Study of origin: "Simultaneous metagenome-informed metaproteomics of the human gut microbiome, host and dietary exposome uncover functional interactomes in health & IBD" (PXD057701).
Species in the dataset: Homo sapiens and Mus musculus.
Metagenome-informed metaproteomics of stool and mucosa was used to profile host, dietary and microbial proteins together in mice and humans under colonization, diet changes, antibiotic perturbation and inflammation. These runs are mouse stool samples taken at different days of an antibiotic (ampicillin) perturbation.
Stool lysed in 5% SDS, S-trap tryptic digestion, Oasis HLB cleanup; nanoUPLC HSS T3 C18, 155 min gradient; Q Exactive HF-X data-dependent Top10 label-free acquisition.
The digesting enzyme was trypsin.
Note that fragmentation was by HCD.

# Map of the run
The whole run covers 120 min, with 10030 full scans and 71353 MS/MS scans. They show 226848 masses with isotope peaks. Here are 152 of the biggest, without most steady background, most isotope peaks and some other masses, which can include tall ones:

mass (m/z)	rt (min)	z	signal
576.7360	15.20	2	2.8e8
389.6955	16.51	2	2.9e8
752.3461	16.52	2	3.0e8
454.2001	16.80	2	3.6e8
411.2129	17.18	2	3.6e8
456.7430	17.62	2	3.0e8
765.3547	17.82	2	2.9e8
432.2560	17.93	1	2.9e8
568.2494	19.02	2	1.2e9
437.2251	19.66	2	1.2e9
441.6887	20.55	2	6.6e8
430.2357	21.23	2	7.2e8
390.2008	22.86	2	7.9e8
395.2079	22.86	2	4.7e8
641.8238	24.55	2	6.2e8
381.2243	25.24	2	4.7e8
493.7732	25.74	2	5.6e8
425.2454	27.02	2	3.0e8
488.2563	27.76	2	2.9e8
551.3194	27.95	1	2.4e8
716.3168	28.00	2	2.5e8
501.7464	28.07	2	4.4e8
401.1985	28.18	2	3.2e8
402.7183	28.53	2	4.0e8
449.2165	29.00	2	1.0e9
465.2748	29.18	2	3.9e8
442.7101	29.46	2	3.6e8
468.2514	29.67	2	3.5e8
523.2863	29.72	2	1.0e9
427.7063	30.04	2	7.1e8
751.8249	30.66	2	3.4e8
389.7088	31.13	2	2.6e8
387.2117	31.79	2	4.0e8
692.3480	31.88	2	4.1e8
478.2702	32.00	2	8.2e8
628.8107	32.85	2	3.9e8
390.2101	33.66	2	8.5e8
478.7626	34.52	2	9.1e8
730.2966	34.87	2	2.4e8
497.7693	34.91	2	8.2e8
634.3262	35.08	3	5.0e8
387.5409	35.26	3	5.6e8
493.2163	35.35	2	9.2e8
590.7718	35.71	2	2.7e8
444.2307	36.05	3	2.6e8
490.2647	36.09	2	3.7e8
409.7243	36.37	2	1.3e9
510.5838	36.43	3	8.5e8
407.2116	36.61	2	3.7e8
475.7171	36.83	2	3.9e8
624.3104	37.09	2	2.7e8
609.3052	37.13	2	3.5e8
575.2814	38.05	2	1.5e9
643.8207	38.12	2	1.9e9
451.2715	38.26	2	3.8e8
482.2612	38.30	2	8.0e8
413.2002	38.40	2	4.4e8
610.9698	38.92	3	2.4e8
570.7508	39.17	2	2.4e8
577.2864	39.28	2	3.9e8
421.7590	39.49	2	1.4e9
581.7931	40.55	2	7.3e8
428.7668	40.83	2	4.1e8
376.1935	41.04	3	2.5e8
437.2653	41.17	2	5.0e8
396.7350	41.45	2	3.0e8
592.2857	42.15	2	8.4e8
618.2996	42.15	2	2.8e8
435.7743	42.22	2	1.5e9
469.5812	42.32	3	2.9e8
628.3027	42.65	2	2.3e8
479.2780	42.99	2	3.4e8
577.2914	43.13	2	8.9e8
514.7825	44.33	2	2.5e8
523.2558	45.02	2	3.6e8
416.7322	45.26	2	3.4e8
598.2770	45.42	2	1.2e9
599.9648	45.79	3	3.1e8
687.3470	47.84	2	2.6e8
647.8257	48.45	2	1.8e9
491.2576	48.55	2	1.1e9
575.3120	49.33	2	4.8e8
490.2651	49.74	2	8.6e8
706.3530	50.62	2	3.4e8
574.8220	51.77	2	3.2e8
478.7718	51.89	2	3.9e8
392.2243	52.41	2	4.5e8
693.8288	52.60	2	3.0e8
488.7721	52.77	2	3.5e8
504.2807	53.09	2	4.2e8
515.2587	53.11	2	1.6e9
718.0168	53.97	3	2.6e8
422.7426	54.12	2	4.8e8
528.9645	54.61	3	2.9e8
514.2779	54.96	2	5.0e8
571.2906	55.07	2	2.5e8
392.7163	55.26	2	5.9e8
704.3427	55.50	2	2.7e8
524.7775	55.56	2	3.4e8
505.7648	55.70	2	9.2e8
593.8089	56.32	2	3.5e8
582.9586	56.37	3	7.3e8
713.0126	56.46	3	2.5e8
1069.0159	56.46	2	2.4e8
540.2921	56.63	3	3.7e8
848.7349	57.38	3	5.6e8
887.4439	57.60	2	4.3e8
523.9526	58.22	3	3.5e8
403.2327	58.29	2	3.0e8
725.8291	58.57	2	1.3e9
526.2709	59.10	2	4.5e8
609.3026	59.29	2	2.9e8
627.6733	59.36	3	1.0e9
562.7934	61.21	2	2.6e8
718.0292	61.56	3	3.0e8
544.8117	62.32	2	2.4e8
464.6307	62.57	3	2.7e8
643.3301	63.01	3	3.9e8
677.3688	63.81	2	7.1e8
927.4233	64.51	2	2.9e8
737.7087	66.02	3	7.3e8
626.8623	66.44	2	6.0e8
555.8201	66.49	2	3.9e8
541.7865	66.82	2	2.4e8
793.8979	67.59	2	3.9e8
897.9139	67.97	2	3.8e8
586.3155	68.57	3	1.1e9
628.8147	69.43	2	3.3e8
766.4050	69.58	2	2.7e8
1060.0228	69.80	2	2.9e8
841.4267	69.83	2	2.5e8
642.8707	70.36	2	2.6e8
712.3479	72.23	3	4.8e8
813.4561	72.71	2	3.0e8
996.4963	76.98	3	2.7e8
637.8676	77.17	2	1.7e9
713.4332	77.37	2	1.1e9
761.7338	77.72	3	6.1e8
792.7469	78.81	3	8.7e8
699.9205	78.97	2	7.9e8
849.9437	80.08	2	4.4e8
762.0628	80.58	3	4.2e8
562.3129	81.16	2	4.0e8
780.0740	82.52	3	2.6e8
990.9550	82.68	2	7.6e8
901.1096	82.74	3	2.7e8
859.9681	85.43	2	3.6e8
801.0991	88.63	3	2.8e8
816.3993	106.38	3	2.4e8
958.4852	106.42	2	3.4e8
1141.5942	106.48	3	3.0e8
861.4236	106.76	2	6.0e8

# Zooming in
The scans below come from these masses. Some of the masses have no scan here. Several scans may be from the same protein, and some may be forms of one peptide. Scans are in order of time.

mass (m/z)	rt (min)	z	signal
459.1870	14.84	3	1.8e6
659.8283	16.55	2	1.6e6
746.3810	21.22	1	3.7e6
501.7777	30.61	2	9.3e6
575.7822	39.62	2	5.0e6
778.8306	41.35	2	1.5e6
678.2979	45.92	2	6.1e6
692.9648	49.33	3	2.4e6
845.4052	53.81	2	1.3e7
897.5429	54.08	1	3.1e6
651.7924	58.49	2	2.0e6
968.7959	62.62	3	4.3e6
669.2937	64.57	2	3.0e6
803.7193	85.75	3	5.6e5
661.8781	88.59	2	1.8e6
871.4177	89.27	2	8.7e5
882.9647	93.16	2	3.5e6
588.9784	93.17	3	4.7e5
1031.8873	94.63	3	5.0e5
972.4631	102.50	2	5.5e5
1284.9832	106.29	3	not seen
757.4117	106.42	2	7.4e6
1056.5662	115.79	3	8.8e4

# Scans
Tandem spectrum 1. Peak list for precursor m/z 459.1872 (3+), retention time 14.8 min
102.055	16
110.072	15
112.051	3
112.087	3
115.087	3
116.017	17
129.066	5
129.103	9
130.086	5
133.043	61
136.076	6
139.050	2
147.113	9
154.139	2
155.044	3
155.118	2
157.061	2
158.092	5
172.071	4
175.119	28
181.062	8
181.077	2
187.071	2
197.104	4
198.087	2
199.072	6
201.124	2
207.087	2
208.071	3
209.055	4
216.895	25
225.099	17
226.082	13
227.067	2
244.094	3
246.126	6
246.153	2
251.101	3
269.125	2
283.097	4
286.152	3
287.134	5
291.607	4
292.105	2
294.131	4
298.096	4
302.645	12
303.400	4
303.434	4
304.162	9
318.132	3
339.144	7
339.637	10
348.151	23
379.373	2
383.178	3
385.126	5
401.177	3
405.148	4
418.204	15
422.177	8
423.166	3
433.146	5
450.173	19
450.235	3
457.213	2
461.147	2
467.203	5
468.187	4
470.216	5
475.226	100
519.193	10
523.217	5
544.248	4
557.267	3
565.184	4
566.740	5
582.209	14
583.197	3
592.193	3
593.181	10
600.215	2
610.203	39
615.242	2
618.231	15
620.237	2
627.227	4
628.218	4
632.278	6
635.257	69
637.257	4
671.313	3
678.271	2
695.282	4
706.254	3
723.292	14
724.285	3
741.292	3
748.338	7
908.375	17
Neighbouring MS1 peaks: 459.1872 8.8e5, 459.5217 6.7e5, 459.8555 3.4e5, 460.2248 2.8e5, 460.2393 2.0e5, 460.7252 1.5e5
Identified fragments: 175.12 = y1+, 304.16 = y2+, 418.20 = y3+, 475.23 = y4+, 635.26 = y5+, 318.13 = y5++, 748.34 = y6+, 908.38 = y7+, 523.22 = y8++, 566.74 = y9++, 244.09 = b2+, 468.19 = b4+, 628.22 = b5+, 741.29 = b6+, 158.09 = y1-NH3+, 286.15 = y2-H2O+, 287.13 = y2-NH3+, 401.18 = y3-NH3+, 457.21 = y4-H2O+, 618.23 = y5-NH3+, 615.24 = y10-NH3++, 226.08 = b2-H2O+, 227.07 = b2-NH3+, 450.17 = b4-H2O+, 610.20 = b5-H2O+, 723.29 = b6-H2O+, 724.29 = b6-NH3+, 102.06 = a1+, 172.07 = GN internal, 197.10 = SH-CO internal, 207.09 = SH-H2O internal, 225.10 = SH internal, 298.10 = HC[Carbamidomethyl] internal, 339.14 = NSH internal, 385.13 = SHC[Carbamidomethyl] internal, 461.15 = C[Carbamidomethyl]GNE internal, 110.07 = Imm-H, 112.09 = Imm-R-NH3, 133.04 = Imm-C(cam)
Peptide call: ENSHC[Carbamidomethyl]IC[Carbamidomethyl]GNER
Estimated confidence: 99%
Other contenders: none in contention

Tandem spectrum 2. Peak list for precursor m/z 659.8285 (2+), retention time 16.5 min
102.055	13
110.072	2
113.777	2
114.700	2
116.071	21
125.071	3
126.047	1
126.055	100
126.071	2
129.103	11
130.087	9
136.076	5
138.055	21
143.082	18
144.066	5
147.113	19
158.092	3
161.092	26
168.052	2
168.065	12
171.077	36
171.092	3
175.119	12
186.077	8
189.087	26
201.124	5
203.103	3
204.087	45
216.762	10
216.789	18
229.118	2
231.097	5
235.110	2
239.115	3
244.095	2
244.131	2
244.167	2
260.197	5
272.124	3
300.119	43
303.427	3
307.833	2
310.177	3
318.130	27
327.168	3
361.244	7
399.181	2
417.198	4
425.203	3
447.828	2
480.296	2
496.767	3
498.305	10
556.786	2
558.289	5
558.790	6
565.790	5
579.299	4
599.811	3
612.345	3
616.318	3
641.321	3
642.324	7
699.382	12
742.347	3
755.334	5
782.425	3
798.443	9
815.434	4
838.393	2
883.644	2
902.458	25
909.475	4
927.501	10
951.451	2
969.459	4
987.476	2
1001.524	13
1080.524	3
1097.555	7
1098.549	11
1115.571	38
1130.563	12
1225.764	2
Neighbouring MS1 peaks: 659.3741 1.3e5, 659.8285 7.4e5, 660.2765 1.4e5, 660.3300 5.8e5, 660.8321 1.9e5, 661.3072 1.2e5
Identified fragments: 147.11 = y1+, 260.20 = y2+, 361.24 = y3+, 498.31 = y4+, 815.43 = y5+, 902.46 = y6+, 1001.52 = y7+, 1130.56 = y8+, 565.79 = y8++, 616.32 = y9++, 189.09 = b2+, 318.13 = b3+, 417.20 = b4+, 129.10 = y1-H2O+, 130.09 = y1-NH3+, 480.30 = y4-H2O+, 556.79 = y8-H2O++, 171.08 = b2-H2O+, 300.12 = b3-H2O+, 399.18 = b4-H2O+, 161.09 = a2+, 102.06 = Imm-E, 110.07 = Imm-H
Peptide call: STEVSN[HexNAc]HTLK
Estimated confidence: 55%
Other contenders: STEVS[HexNAc]NHTLK, 35%
The site of the modification is ambiguous.

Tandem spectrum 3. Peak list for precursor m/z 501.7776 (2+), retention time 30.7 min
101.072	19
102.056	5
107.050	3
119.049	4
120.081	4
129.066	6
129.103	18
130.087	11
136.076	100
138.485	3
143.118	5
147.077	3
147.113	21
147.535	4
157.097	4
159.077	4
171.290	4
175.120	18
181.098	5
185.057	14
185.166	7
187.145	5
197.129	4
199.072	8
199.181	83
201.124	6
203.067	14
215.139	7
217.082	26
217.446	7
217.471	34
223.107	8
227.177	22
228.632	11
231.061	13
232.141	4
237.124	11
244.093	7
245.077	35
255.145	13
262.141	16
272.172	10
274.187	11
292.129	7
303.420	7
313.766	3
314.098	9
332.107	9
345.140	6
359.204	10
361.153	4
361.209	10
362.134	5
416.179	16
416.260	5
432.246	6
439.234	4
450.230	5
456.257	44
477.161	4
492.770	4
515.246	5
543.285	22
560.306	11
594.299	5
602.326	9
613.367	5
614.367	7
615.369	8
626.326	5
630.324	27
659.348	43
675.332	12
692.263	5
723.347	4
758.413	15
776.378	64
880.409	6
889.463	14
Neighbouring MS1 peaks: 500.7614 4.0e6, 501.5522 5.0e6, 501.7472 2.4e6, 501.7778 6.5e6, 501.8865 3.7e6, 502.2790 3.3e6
Identified fragments: 147.11 = y1+, 262.14 = y2+, 361.21 = y3+, 432.25 = y4+, 560.31 = y5+, 675.33 = y6+, 776.38 = y7+, 889.46 = y8+, 227.18 = b2+, 129.10 = y1-H2O+, 130.09 = y1-NH3+, 199.18 = a2+, 492.77 = precursor-H2O++, 345.14 = TDQ internal, 416.18 = TDQA internal, 101.07 = Imm-Q
Peptide call: LLTDQAVDK
Estimated confidence: 99%
Other contenders: none in contention

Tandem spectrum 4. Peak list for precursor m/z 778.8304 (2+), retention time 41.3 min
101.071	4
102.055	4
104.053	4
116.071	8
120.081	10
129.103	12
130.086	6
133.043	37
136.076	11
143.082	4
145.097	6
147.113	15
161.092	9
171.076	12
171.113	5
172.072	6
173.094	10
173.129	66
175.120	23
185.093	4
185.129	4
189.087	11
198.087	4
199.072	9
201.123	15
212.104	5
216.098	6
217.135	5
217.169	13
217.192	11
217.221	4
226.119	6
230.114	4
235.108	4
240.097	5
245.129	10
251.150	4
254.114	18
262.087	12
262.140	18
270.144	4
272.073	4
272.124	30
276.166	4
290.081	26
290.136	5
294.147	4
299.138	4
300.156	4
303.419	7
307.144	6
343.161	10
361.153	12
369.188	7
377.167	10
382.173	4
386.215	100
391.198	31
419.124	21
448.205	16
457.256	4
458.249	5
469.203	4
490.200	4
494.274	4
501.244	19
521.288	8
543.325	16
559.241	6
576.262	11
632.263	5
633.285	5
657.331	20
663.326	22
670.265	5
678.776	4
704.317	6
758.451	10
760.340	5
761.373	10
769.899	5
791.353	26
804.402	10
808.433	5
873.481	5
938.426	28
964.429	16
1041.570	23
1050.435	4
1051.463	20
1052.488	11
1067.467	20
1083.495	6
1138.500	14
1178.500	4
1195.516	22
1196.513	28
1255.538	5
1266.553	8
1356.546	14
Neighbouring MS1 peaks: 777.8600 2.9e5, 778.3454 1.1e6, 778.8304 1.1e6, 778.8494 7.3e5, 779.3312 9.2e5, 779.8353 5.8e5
Identified fragments: 147.11 = y1+, 262.14 = y2+, 377.17 = y3+, 448.21 = y4+, 576.26 = y5+, 704.32 = y6+, 791.35 = y7+, 938.43 = y8+, 1067.47 = y9+, 1196.51 = y10+, 1356.55 = y11+, 678.78 = y11++, 201.12 = b2+, 361.15 = b3+, 490.20 = b4+, 129.10 = y1-H2O+, 130.09 = y1-NH3+, 559.24 = y5-NH3+, 1050.44 = y9-NH3+, 1178.50 = y10-H2O+, 670.27 = y11-NH3++, 173.13 = a2+, 419.12 = C[Carbamidomethyl]EE internal, 101.07 = Imm-Q, 102.06 = Imm-E, 120.08 = Imm-F, 133.04 = Imm-C(cam)
Peptide call: SIC[Carbamidomethyl]EEFSQQADDK
Estimated confidence: 99%
Other contenders: none in contention

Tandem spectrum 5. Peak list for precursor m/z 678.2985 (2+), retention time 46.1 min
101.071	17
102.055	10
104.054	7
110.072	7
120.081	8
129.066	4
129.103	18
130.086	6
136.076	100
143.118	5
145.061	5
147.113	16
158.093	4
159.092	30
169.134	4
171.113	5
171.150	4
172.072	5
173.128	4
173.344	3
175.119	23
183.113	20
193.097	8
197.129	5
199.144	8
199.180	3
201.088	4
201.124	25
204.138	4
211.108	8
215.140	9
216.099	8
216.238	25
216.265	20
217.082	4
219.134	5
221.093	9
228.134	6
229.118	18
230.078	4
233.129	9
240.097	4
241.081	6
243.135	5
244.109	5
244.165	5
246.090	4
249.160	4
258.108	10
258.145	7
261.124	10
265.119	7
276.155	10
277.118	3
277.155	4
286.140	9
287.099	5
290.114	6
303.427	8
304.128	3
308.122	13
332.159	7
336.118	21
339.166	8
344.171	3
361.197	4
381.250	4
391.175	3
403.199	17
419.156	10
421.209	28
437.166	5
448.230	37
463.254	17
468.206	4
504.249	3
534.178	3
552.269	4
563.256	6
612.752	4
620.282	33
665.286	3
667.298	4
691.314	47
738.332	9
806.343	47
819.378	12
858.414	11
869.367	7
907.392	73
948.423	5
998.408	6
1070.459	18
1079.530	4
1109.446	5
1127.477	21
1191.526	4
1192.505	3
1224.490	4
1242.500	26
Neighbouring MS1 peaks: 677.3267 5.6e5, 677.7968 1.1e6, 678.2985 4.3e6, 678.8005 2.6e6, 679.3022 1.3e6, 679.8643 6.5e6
Identified fragments: 175.12 = y1+, 361.20 = y2+, 448.23 = y3+, 563.26 = y4+, 620.28 = y5+, 691.31 = y6+, 806.34 = y7+, 907.39 = y8+, 1070.46 = y9+, 1127.48 = y10+, 1242.50 = y11+, 229.12 = b2+, 286.14 = b3+, 665.29 = b6+, 158.09 = y1-NH3+, 344.17 = y2-NH3+, 1224.49 = y11-H2O+, 612.75 = y11-H2O++, 211.11 = b2-H2O+, 201.12 = a2+, 258.15 = a3+, 101.07 = AG-CO internal, 129.07 = AG internal, 193.10 = GY-CO internal, 217.08 = TD internal, 221.09 = GY internal, 265.12 = YT internal, 336.12 = N[Deamidated]GY internal, 437.17 = N[Deamidated]GYT internal, 136.08 = Imm-Y, 159.09 = Imm-W
Peptide call: LN[Deamidated]GYTDAGDSWR
Estimated confidence: 99%
Other contenders: none in contention

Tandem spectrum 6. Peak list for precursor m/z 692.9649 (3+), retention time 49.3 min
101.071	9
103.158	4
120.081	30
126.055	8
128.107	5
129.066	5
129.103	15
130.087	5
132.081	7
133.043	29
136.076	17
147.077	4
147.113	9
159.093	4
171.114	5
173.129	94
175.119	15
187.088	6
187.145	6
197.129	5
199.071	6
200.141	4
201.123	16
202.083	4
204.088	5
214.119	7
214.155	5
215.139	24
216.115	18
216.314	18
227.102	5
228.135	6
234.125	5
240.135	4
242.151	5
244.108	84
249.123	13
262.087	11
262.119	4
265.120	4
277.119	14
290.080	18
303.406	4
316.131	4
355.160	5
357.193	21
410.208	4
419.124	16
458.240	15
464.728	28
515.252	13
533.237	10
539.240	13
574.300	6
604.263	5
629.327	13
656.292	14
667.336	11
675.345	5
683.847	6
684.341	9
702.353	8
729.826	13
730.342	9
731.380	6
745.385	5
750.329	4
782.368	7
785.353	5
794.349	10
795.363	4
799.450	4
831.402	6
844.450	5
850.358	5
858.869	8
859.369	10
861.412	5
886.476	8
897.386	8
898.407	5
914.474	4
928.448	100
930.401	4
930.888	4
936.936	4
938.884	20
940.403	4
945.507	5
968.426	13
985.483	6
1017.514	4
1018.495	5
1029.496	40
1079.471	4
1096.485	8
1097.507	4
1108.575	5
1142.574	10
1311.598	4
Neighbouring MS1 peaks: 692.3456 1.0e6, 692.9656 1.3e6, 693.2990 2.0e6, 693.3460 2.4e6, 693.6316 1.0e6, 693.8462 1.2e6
Relative to scan 4, the neutral mass is about 520.23 Da heavier. Shared peaks include that scan's b2+. Shifted by that mass: that scan's y1+ to 667.34 (y5+ here), y2+ to 782.37 (y6+ here), y3+ to 897.39 (y7+ here), y4+ to 968.43 (y8+ here), y5+ to 1096.49 (y9+ here).
Identified fragments: 175.12 = y1+, 539.24 = y4+, 667.34 = y5+, 782.37 = y6+, 897.39 = y7+, 968.43 = y8+, 1096.49 = y9+, 656.29 = y11++, 729.83 = y12++, 794.35 = y13++, 858.87 = y14++, 938.88 = y15++, 201.12 = b2+, 604.26 = y10-NH3++, 850.36 = y14-NH3++, 173.13 = a2+, 419.12 = C[Carbamidomethyl]EE internal, 101.07 = Imm-Q, 120.08 = Imm-F, 133.04 = Imm-C(cam), 859.37 = y14++ isotope
Peptide call: SIC[Carbamidomethyl]EEFSQQADDKGC[Carbamidomethyl]FR
Estimated confidence: 99%
Other contenders: none in contention

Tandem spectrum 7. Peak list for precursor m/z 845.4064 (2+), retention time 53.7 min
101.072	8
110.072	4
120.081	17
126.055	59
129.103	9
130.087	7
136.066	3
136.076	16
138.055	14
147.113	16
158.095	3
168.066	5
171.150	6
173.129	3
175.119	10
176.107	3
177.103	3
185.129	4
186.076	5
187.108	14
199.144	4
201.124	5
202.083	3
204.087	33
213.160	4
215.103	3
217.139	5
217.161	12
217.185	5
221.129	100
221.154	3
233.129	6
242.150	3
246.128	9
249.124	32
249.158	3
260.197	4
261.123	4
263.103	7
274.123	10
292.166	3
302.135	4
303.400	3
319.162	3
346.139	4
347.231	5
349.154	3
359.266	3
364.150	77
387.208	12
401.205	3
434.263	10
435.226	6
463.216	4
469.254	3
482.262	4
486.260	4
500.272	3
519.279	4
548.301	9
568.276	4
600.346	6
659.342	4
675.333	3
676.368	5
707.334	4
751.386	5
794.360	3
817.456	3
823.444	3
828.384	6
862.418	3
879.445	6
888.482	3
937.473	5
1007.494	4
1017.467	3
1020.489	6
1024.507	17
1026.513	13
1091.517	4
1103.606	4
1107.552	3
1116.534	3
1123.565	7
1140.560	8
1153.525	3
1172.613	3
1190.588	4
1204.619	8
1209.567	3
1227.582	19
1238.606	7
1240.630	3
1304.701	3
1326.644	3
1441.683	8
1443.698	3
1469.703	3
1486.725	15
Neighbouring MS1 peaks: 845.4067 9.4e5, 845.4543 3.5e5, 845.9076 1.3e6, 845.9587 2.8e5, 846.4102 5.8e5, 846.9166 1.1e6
Identified fragments: 147.11 = y1+, 260.20 = y2+, 347.23 = y3+, 434.26 = y4+, 751.39 = y5+, 879.45 = y6+, 1026.51 = y7+, 1140.56 = y8+, 1227.58 = y9+, 1326.64 = y10+, 1441.68 = y11+, 249.12 = b2+, 364.15 = b3+, 463.22 = b4+, 129.10 = y1-H2O+, 130.09 = y1-NH3+, 862.42 = y6-NH3+, 1209.57 = y9-H2O+, 346.14 = b3-H2O+, 221.13 = a2+, 435.23 = a4+, 173.13 = SI-CO internal, 187.11 = VS internal, 201.12 = SI internal, 202.08 = SN internal, 215.10 = DV internal, 263.10 = FD internal, 302.14 = DVS internal, 349.15 = SNF internal, 101.07 = Imm-Q, 120.08 = Imm-F
Peptide call: TFDVSNFQN[HexNAc]SSIK
Estimated confidence: 85%
Other contenders: none of these, 15%

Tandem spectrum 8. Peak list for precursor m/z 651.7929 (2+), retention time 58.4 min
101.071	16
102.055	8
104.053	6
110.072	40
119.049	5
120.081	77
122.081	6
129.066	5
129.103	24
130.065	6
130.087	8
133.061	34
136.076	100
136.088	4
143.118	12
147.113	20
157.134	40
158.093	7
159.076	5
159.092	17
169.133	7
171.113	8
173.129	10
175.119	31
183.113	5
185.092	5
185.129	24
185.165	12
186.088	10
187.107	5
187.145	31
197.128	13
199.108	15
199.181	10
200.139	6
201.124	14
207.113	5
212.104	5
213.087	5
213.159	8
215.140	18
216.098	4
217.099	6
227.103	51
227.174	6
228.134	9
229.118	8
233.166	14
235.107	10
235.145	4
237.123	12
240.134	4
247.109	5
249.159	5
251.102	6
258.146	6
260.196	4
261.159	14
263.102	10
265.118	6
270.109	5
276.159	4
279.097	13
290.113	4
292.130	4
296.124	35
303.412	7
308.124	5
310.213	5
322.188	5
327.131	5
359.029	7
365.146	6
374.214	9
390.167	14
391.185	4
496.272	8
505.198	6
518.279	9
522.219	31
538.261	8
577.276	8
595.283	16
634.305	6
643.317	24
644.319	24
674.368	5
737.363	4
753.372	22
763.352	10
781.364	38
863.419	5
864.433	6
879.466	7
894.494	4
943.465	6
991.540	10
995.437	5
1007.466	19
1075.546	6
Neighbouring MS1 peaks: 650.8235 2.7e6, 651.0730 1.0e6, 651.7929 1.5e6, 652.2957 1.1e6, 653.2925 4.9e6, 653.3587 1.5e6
Identified fragments: 133.06 = y1+, 296.12 = y2+, 522.22 = y4+, 538.26 = b5+, 595.28 = b6+, 781.36 = b7+, 391.19 = b7++, 1007.47 = b9+, 279.10 = y2-NH3+, 505.20 = y4-NH3+, 577.28 = b6-H2O+, 763.35 = b7-H2O+, 753.37 = a7+, 390.17 = PEY internal, 102.06 = Imm-E, 110.07 = Imm-H, 136.08 = Imm-Y, 159.09 = Imm-W
Peptide call: HGETLGWPEYN
Estimated confidence: 99%
Other contenders: none in contention

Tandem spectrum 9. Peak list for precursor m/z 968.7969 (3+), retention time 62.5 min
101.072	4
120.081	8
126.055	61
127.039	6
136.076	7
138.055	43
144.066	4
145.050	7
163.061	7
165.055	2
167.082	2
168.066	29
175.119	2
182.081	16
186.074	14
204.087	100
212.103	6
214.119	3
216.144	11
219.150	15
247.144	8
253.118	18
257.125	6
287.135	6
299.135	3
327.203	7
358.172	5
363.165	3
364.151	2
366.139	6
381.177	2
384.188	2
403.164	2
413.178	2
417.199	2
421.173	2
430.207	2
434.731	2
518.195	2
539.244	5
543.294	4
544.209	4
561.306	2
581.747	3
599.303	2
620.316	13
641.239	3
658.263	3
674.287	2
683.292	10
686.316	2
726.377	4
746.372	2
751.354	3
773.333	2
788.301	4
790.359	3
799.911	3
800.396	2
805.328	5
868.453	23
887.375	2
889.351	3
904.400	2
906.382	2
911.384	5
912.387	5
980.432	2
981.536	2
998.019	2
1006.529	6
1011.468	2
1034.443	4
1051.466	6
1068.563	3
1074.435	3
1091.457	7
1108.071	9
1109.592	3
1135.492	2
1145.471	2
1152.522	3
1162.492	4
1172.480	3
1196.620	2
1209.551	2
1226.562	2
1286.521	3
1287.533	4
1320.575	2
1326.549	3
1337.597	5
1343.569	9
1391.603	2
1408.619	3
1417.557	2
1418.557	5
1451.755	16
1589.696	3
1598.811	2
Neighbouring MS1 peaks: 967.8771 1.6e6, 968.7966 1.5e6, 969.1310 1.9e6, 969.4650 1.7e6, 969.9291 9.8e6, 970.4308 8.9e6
Identified fragments: 868.45 = y8+, 434.73 = y8++, 981.54 = y9+, 1068.56 = y10+, 1196.62 = y11+, 1451.76 = y14+, 726.38 = y14++, 1598.81 = y15+, 799.91 = y15++, 214.12 = b2+, 327.20 = b3+, 561.31 = b5+, 543.29 = b5-H2O+, 138.06 = HexNAc fragment, 144.07 = HexNAc fragment, 168.07 = HexNAc-2H2O, 186.07 = HexNAc-H2O, 204.09 = HexNAc, 366.14 = HexHexNAc, 1006.53 = Y0++, 1108.07 = Y1++, 287.14 = SAQ internal, 384.19 = PSAQ internal, 101.07 = Imm-Q, 120.08 = Imm-F
Peptide call: VN[Glycan:HexNAc2Hex3]LSFPSAQSLPASDTHLK
Estimated confidence: 90%
Other contenders: none in contention

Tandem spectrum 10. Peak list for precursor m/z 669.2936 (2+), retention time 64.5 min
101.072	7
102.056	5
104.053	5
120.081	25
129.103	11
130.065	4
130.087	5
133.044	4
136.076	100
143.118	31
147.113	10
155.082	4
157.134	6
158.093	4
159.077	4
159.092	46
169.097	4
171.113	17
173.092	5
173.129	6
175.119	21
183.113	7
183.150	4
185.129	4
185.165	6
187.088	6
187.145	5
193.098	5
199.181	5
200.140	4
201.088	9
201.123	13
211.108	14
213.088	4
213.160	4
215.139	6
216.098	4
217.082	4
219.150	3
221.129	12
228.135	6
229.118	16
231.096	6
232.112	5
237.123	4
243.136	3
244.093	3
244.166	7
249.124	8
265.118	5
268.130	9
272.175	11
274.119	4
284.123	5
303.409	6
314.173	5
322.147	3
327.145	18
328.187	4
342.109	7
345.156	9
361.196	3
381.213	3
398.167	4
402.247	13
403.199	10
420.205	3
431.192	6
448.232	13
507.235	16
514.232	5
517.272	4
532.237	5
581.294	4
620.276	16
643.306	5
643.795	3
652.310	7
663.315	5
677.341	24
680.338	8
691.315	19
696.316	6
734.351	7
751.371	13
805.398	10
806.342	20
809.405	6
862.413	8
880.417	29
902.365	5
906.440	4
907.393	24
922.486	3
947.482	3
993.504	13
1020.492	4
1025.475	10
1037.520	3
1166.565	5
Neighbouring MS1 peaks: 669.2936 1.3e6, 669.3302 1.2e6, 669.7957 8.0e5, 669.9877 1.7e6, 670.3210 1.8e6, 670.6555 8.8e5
Against scan 5, the neutral mass is about 18.01 Da lighter. The peaks in common include scan 5's y1+, y2+, y3+, y5+, y6+, y7+ and y8+. Shifted by that mass: that scan's b2+ to 211.11, b3+ to 268.13.
Identified fragments: 175.12 = y1+, 361.20 = y2+, 448.23 = y3+, 620.28 = y5+, 691.32 = y6+, 806.34 = y7+, 907.39 = y8+, 211.11 = b2+, 268.13 = b3+, 431.19 = b4+, 532.24 = b5+, 158.09 = y1-NH3+, 193.10 = b2-H2O+, 514.23 = b5-H2O+, 183.11 = a2+, 403.20 = a4+, 244.09 = DAG internal, 136.08 = Imm-Y, 159.09 = Imm-W
Peptide call: LN[Ammonia-loss]GYTDAGDSWR
Estimated confidence: 70%
Other contenders: none of these, 30%

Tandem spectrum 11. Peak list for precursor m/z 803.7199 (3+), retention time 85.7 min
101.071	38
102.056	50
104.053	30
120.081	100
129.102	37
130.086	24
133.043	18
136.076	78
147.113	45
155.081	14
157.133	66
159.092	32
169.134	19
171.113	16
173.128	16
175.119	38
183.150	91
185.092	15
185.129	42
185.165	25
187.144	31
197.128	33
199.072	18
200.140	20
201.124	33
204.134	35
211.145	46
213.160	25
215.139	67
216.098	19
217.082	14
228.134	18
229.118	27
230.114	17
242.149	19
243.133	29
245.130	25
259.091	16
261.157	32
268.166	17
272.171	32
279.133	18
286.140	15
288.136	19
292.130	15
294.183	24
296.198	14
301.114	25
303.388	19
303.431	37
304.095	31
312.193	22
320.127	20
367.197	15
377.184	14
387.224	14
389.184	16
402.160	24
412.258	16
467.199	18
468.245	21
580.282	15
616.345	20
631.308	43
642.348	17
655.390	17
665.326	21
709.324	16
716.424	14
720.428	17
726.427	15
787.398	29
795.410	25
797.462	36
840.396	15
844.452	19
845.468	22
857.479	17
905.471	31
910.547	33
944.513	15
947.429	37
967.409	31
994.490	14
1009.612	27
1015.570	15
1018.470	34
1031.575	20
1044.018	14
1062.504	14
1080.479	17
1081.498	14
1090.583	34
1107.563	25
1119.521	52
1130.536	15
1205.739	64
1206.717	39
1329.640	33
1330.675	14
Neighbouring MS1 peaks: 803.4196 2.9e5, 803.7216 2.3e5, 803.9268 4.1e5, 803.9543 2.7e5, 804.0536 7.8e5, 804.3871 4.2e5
Identified fragments: 147.11 = y1+, 204.13 = y2+, 367.20 = y3+, 468.25 = y4+, 631.31 = y5+, 787.40 = y7+, 947.43 = y8+, 1018.47 = y9+, 1119.52 = y10+, 1329.64 = y12+, 665.33 = y12++, 320.13 = b3+, 467.20 = b4+, 580.28 = b5+, 709.32 = b6+, 967.41 = b8+, 1080.48 = b9+, 129.10 = y1-H2O+, 130.09 = y1-NH3+, 185.09 = b2-CH4SO+, 292.13 = a3+, 294.18 = PIT-H2O internal, 312.19 = PIT internal, 102.06 = Imm-E, 104.05 = Imm-M, 120.08 = Imm-F, 133.04 = Imm-C(cam), 136.08 = Imm-Y
Peptide call: TM[Oxidation]AFLEEELPITAC[Carbamidomethyl]GVYTYGK
Estimated confidence: 99%
Other contenders: none in contention

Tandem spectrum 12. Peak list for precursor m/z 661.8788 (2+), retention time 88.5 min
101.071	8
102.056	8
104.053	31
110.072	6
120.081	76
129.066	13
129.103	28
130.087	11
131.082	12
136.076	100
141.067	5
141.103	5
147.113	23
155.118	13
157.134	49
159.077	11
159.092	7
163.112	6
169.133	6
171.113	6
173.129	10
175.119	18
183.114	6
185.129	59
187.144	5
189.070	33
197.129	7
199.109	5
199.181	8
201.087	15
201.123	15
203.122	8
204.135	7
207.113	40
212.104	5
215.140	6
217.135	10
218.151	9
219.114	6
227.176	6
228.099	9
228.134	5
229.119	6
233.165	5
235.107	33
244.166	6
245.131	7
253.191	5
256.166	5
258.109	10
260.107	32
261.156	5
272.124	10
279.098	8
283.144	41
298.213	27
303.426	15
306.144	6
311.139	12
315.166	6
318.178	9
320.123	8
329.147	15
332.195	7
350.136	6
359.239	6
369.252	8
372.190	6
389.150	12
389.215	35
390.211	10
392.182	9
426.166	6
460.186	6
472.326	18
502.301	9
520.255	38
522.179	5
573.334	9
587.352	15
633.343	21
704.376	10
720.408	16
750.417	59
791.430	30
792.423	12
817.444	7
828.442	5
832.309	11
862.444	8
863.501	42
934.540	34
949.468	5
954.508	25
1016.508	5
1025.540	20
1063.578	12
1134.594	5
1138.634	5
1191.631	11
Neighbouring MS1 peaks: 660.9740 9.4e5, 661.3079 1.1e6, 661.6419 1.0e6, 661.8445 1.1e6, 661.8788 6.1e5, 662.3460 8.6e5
Identified fragments: 147.11 = y1+, 261.16 = y2+, 318.18 = y3+, 389.22 = y4+, 502.30 = y5+, 573.33 = y6+, 720.41 = y7+, 791.43 = y8+, 954.51 = y9+, 1025.54 = y10+, 1138.63 = y11+, 185.13 = b2+, 298.21 = b3+, 369.25 = b4+, 750.42 = b7+, 934.54 = b9+, 129.10 = y1-H2O+, 130.09 = y1-NH3+, 372.19 = y4-NH3+, 157.13 = a2+, 101.07 = AG-CO internal, 129.07 = AG internal, 199.18 = LL-CO internal, 207.11 = AY-CO internal, 219.11 = AF internal, 227.18 = LL internal, 235.11 = AY internal, 256.17 = ALA internal, 306.14 = AYA internal, 332.20 = FAL internal, 120.08 = Imm-F, 136.08 = Imm-Y
Peptide call: ALLAYAFALAGNK
Estimated confidence: 99%
Other contenders: none in contention
Probable co-eluting peptide: MGAEAIYDLLAR (2+), giving 175.12 = y1+, 189.07 = b2+, 260.11 = b3+, 359.24 = y3+, 389.15 = b4+, 460.19 = b5+, 472.33 = y4+, 587.35 = y5+, 863.50 = y7+, 1063.58 = y9+, 1191.63 = y11+

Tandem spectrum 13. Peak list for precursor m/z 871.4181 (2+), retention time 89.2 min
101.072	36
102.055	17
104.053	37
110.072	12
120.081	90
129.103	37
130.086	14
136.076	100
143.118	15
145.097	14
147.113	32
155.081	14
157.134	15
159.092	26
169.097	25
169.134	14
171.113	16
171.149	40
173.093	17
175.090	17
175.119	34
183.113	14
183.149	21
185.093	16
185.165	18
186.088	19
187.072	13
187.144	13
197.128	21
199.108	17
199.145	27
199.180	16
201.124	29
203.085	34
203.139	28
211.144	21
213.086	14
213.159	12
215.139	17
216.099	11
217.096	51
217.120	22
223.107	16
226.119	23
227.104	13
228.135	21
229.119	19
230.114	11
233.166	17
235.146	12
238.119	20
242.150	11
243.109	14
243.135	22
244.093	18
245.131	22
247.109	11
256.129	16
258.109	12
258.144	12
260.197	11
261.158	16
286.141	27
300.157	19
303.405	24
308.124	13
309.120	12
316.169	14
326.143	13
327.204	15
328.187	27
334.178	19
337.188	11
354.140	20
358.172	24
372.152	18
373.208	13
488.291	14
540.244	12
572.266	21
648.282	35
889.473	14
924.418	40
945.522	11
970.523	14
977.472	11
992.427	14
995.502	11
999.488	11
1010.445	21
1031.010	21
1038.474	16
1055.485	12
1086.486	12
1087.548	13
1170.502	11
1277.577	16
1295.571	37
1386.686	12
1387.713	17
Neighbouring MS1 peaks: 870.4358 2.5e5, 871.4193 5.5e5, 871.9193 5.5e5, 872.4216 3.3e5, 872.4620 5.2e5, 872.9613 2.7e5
Identified fragments: 203.14 = y2+, 334.18 = y3+, 187.07 = b2+, 258.11 = b3+, 372.15 = b4+, 1295.57 = b13+, 648.28 = b13++, 316.17 = y3-H2O+, 354.14 = b4-H2O+, 992.43 = b10-H2O+, 102.06 = a1+, 230.11 = a3+, 104.05 = Imm-M, 110.07 = Imm-H, 120.08 = Imm-F
Peptide call: EGANPGFHEAIGDIMAL
Estimated confidence: 80%
Other contenders: none of these, 20%

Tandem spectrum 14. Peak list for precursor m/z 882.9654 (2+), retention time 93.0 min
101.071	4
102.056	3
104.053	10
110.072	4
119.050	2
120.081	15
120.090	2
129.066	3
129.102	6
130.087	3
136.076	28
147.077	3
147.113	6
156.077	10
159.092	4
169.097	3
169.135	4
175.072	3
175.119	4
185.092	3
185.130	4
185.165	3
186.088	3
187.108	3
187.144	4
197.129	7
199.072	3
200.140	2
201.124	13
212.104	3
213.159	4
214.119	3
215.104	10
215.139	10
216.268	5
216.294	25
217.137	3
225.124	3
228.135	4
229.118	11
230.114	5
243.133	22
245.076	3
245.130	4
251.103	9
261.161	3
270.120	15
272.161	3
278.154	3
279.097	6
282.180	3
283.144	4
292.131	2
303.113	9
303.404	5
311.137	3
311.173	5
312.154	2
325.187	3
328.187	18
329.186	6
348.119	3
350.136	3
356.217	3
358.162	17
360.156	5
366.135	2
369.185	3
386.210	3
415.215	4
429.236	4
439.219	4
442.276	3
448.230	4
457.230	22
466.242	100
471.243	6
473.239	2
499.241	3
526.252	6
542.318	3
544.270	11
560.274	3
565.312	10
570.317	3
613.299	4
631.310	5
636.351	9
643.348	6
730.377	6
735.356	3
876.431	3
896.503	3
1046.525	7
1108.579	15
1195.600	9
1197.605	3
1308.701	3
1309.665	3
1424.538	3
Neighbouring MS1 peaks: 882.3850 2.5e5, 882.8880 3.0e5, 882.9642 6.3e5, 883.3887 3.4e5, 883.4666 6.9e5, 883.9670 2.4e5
Identified fragments: 156.08 = y1+, 270.12 = y3+, 369.19 = y4+, 466.24 = y5+, 565.31 = y6+, 636.35 = y7+, 896.50 = y9+, 1108.58 = y11+, 1195.60 = y12+, 1308.70 = y13+, 215.10 = b2+, 328.19 = b3+, 457.23 = b4+, 570.32 = b5+, 439.22 = b4-H2O+, 187.11 = a2+, 429.24 = a4+, 542.32 = a5+, 214.12 = VGG internal, 311.17 = PVGG internal, 356.22 = LEI internal, 358.16 = DLE internal, 360.16 = PDF internal, 471.24 = DLEI internal, 473.24 = PDFL internal, 643.35 = PDFLAV internal, 102.06 = Imm-E, 110.07 = Imm-H, 120.08 = Imm-F
Peptide call: VDLEISPDFLAVPVGGH
Estimated confidence: 99%
Other contenders: none in contention

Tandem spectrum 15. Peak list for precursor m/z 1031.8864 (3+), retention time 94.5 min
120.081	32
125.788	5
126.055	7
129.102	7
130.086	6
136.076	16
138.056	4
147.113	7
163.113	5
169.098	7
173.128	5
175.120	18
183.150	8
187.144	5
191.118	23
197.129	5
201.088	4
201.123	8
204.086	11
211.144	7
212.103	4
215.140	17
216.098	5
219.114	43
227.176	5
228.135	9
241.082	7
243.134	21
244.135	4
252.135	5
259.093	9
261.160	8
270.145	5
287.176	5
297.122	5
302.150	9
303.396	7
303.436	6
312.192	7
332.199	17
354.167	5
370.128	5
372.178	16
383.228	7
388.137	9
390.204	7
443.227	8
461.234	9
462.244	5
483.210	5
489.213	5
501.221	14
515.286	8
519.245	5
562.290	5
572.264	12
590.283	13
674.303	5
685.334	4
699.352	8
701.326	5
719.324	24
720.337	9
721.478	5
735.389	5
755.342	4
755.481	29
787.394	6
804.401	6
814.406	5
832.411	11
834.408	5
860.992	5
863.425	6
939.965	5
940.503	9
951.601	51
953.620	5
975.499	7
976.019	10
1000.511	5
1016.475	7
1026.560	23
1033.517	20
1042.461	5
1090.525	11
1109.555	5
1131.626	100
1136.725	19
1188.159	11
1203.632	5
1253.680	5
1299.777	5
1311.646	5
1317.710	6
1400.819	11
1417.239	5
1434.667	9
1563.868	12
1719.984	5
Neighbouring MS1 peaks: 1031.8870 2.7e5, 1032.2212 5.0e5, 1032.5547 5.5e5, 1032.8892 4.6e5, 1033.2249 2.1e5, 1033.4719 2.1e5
Identified fragments: 175.12 = y1+, 755.48 = y7+, 951.60 = y9+, 1136.73 = y11+, 1299.78 = y12+, 1400.82 = y13+, 1563.87 = y14+, 1719.98 = y16+, 940.50 = y17++, 976.02 = y18++, 1026.56 = y19++, 1131.63 = y21++, 1188.16 = y22++, 219.11 = b2+, 332.20 = b3+, 461.23 = b4+, 590.28 = b5+, 719.32 = b6+, 832.41 = b7+, 443.23 = b4-H2O+, 572.26 = b5-H2O+, 701.33 = b6-H2O+, 814.41 = b7-H2O+, 191.12 = a2+, 562.29 = a5+, 173.13 = VT-CO internal, 183.15 = LP-CO internal, 187.14 = IT-CO internal, 197.13 = PV internal, 201.12 = VT internal, 211.14 = LP internal, 215.14 = IT internal, 241.08 = EE-H2O internal, 243.13 = LE internal, 259.09 = EE internal, 261.16 = FL internal, 312.19 = PIT internal, 354.17 = LEE-H2O internal, 370.13 = EEE-H2O internal, 372.18 = LEE internal, 383.23 = PITA internal, 388.14 = EEE internal, 390.20 = FLE internal, 501.22 = LEEE internal, 519.25 = FLEE internal, 120.08 = Imm-F, 136.08 = Imm-Y
Peptide call: AFLEEELPITAC[Carbamidomethyl]GVYTYGKPVPGLVTLR
Estimated confidence: 99%
Other contenders: none in contention

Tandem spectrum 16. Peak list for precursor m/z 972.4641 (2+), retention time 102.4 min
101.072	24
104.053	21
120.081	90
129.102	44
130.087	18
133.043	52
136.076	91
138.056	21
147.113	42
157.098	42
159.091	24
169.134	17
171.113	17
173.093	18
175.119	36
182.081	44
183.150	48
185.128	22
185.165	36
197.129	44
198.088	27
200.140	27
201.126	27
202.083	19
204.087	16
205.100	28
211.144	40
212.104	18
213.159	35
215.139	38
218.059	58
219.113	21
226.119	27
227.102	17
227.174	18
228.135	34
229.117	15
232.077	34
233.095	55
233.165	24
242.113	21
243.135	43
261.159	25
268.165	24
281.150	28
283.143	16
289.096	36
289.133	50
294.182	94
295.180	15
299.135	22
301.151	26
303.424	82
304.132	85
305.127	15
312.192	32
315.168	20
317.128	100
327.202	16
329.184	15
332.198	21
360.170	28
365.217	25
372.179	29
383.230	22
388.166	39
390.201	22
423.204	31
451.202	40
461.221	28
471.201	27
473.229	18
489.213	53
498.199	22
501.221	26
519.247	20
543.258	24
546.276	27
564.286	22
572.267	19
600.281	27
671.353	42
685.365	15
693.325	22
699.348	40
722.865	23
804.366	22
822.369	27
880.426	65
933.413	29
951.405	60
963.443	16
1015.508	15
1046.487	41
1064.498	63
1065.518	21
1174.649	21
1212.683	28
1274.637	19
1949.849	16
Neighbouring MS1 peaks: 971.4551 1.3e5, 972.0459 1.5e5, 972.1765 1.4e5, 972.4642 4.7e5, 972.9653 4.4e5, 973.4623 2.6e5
Identified fragments: 182.08 = y1+, 281.15 = y2+, 498.20 = y4+, 880.43 = y8+, 233.10 = b2+, 304.13 = b3+, 451.20 = b4+, 564.29 = b5+, 693.33 = b6+, 822.37 = b7+, 951.41 = b8+, 1064.50 = b9+, 1274.64 = b11+, 546.28 = b5-H2O+, 804.37 = b7-H2O+, 933.41 = b8-H2O+, 1046.49 = b9-H2O+, 205.10 = a2+, 423.20 = a4+, 289.10 = AC[Carbamidomethyl]G internal, 294.18 = PIT-H2O internal, 312.19 = PIT internal, 317.13 = C[Carbamidomethyl]GV internal, 332.20 = AFL internal, 372.18 = LEE internal, 383.23 = PITA internal, 388.17 = AC[Carbamidomethyl]GV internal, 390.20 = FLE internal, 501.22 = LEEE internal, 519.25 = FLEE internal, 543.26 = PITAC[Carbamidomethyl] internal, 600.28 = PITAC[Carbamidomethyl]G internal, 104.05 = Imm-M, 120.08 = Imm-F, 133.04 = Imm-C(cam), 136.08 = Imm-Y
Peptide call: TMAFLEEELPITAC[Carbamidomethyl]GVY
Estimated confidence: 99%
Other contenders: none in contention

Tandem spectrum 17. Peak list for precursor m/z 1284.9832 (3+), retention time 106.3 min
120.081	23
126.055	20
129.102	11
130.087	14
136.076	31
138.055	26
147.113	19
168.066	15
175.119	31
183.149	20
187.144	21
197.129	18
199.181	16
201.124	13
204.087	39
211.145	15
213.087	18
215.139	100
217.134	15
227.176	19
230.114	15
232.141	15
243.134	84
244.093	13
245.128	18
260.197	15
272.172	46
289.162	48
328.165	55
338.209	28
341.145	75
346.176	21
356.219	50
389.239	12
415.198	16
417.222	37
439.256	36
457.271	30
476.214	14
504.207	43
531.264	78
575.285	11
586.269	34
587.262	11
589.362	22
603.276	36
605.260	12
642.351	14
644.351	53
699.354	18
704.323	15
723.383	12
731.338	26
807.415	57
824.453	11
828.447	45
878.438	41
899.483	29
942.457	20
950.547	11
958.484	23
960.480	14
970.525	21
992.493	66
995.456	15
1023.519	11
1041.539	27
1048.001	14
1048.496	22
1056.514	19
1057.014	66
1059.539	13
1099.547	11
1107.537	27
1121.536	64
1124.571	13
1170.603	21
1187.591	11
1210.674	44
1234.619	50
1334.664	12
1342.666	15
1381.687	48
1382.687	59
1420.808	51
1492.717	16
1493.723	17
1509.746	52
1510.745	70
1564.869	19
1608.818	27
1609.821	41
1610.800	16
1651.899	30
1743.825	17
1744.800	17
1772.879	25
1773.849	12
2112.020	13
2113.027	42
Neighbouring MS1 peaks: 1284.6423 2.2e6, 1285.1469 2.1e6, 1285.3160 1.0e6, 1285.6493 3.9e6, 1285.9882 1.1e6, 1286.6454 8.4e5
Identified fragments: 147.11 = y1+, 260.20 = y2+, 389.24 = y3+, 589.36 = y5+, 950.55 = y8+, 1210.67 = y10+, 1420.81 = y12+, 1564.87 = y14+, 1651.90 = y15+, 227.18 = b2+, 642.35 = b6+, 129.10 = y1-H2O+, 130.09 = y1-NH3+, 1170.60 = y21-NH3++, 1493.72 = b27-H2O++, 199.18 = a2+, 120.08 = Imm-F, 136.08 = Imm-Y
Peptide call: LLTDQAVDKDSFYC[Carbamidomethyl]SPFTISGSPLPYTFITVEIK
Estimated confidence: 90%
Other contenders: none in contention

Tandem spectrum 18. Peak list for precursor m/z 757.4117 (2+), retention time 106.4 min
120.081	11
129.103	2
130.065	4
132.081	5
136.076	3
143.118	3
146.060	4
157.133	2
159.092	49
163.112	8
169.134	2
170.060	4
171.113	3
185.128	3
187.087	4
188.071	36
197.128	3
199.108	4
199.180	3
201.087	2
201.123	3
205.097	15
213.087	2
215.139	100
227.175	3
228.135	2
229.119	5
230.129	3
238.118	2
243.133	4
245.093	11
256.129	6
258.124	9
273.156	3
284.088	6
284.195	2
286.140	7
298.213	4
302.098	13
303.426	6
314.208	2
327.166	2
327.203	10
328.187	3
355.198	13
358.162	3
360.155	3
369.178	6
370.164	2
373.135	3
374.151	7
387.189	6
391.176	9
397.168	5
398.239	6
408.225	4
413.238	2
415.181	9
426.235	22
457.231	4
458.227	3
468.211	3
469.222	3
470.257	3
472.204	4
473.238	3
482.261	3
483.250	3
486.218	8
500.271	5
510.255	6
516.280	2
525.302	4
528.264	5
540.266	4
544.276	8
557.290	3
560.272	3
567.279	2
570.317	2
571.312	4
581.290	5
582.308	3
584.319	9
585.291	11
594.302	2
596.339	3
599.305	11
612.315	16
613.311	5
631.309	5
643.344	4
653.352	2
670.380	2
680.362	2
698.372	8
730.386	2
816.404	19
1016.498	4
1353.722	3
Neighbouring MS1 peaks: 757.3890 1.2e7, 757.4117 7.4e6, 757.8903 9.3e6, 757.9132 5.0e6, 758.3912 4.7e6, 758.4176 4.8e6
Against scan 14, the neutral mass is about 251.11 Da lighter. Recurring here: that scan's b3+, b4+ and b5+. Shifted by that mass: scan 14's y5+ to 215.14 (y2+ here), y6+ to 314.21 (y3+ here).
Identified fragments: 215.14 = y2+, 314.21 = y3+, 328.19 = b3+, 457.23 = b4+, 570.32 = b5+, 1016.50 = b9+, 197.13 = y2-H2O+, 120.08 = Imm-F
Peptide call: VDLEISPDFLAVPV
Estimated confidence: 65%
Other contenders: none of these, 35%

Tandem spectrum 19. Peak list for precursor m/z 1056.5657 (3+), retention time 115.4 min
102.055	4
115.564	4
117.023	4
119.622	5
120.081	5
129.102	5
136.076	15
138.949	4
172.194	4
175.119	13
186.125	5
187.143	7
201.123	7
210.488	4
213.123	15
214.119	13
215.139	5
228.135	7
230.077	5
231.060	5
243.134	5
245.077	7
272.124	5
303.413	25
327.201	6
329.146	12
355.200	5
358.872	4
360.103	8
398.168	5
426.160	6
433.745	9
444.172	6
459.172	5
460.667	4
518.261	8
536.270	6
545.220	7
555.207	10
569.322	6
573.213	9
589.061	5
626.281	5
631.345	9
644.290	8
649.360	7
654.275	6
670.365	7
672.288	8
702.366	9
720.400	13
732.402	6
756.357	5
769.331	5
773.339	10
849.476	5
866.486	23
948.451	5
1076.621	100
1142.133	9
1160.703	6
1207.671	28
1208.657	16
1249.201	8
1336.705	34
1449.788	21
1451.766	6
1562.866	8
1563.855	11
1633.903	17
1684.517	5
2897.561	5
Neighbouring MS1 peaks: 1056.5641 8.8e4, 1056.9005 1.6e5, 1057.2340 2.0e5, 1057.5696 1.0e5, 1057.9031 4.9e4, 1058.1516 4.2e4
Identified fragments: 175.12 = y1+, 569.32 = y5+, 670.37 = y6+, 866.49 = y8+, 433.75 = y8++, 1076.62 = y10+, 1207.67 = y11+, 1336.71 = y12+, 1449.79 = y13+, 1562.87 = y14+, 1633.90 = y15+, 214.12 = b3+, 329.15 = b4+, 444.17 = b5+, 573.21 = b6+, 672.29 = b7+, 773.34 = b8+, 426.16 = b5-H2O+, 555.21 = b6-H2O+, 654.28 = b7-H2O+, 186.13 = a3+, 545.22 = a6+, 644.29 = a7+, 187.14 = TL-CO internal, 201.12 = VT internal, 215.14 = TL internal, 231.06 = DD internal, 243.13 = LE internal, 245.08 = DE internal, 272.12 = GVD internal, 360.10 = DDE internal, 459.17 = VDDE internal, 102.06 = Imm-E, 136.08 = Imm-Y
Peptide call: GGVDDEVTLSAYITIALLEMPLPVTHSAVR
Estimated confidence: 99%
Other contenders: none in contention

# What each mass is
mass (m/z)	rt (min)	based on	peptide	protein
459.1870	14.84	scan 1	ENSHC[Carbamidomethyl]IC[Carbamidomethyl]GNER	Pzp
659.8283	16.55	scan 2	STEVSN[HexNAc]HTLK (site uncertain)	Ace
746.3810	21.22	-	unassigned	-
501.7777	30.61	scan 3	LLTDQAVDK	Pzp
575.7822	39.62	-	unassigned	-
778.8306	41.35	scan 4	SIC[Carbamidomethyl]EEFSQQADDK	Pzp
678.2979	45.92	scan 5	LN[Deamidated]GYTDAGDSWR	Ace
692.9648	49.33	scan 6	SIC[Carbamidomethyl]EEFSQQADDKGC[Carbamidomethyl]FR	Pzp
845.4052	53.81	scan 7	TFDVSNFQN[HexNAc]SSIK	Ace
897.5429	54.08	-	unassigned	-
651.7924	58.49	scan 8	HGETLGWPEYN	Ace
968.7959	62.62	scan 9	VN[Glycan:HexNAc2Hex3]LSFPSAQSLPASDTHLK	Pzp
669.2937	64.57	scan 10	LN[Ammonia-loss]GYTDAGDSWR (uncertain)	Ace, if the peptide is right
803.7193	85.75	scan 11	TM[Oxidation]AFLEEELPITAC[Carbamidomethyl]GVYTYGK	Pzp
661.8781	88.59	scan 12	ALLAYAFALAGNK	Pzp
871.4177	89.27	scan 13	EGANPGFHEAIGDIMAL (uncertain)	Ace, if the peptide is right
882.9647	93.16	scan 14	VDLEISPDFLAVPVGGH	Pzp
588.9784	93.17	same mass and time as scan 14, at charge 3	VDLEISPDFLAVPVGGH	Pzp
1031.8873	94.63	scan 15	AFLEEELPITAC[Carbamidomethyl]GVYTYGKPVPGLVTLR	Pzp
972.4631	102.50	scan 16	TMAFLEEELPITAC[Carbamidomethyl]GVY	Pzp
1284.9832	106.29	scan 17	LLTDQAVDKDSFYC[Carbamidomethyl]SPFTISGSPLPYTFITVEIK	Pzp
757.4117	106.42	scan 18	VDLEISPDFLAVPV (uncertain)	Pzp, if the peptide is right
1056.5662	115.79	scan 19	GGVDDEVTLSAYITIALLEMPLPVTHSAVR	Pzp

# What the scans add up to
- Scans 1, 3, 4, 6, 9, 11, 12, 14, 15, 16, 17 and 19: 12 peptides of Pregnancy zone protein (Pzp, Q61838, Mus musculus). These scans cover residues 73-106, 236-265, 284-300, 567-585, 838-865, 1106-1135 and 1160-1172 of its 1495 residues. Scan 18 may belong here too.
- Scans 2, 5, 7 and 8: 4 peptides of Angiotensin-converting enzyme (Ace, P09470, Mus musculus). These scans cover residues 695-704, 711-723, 820-831 and 1220-1230 of its 1312 residues. Scans 10 and 13 may belong here too.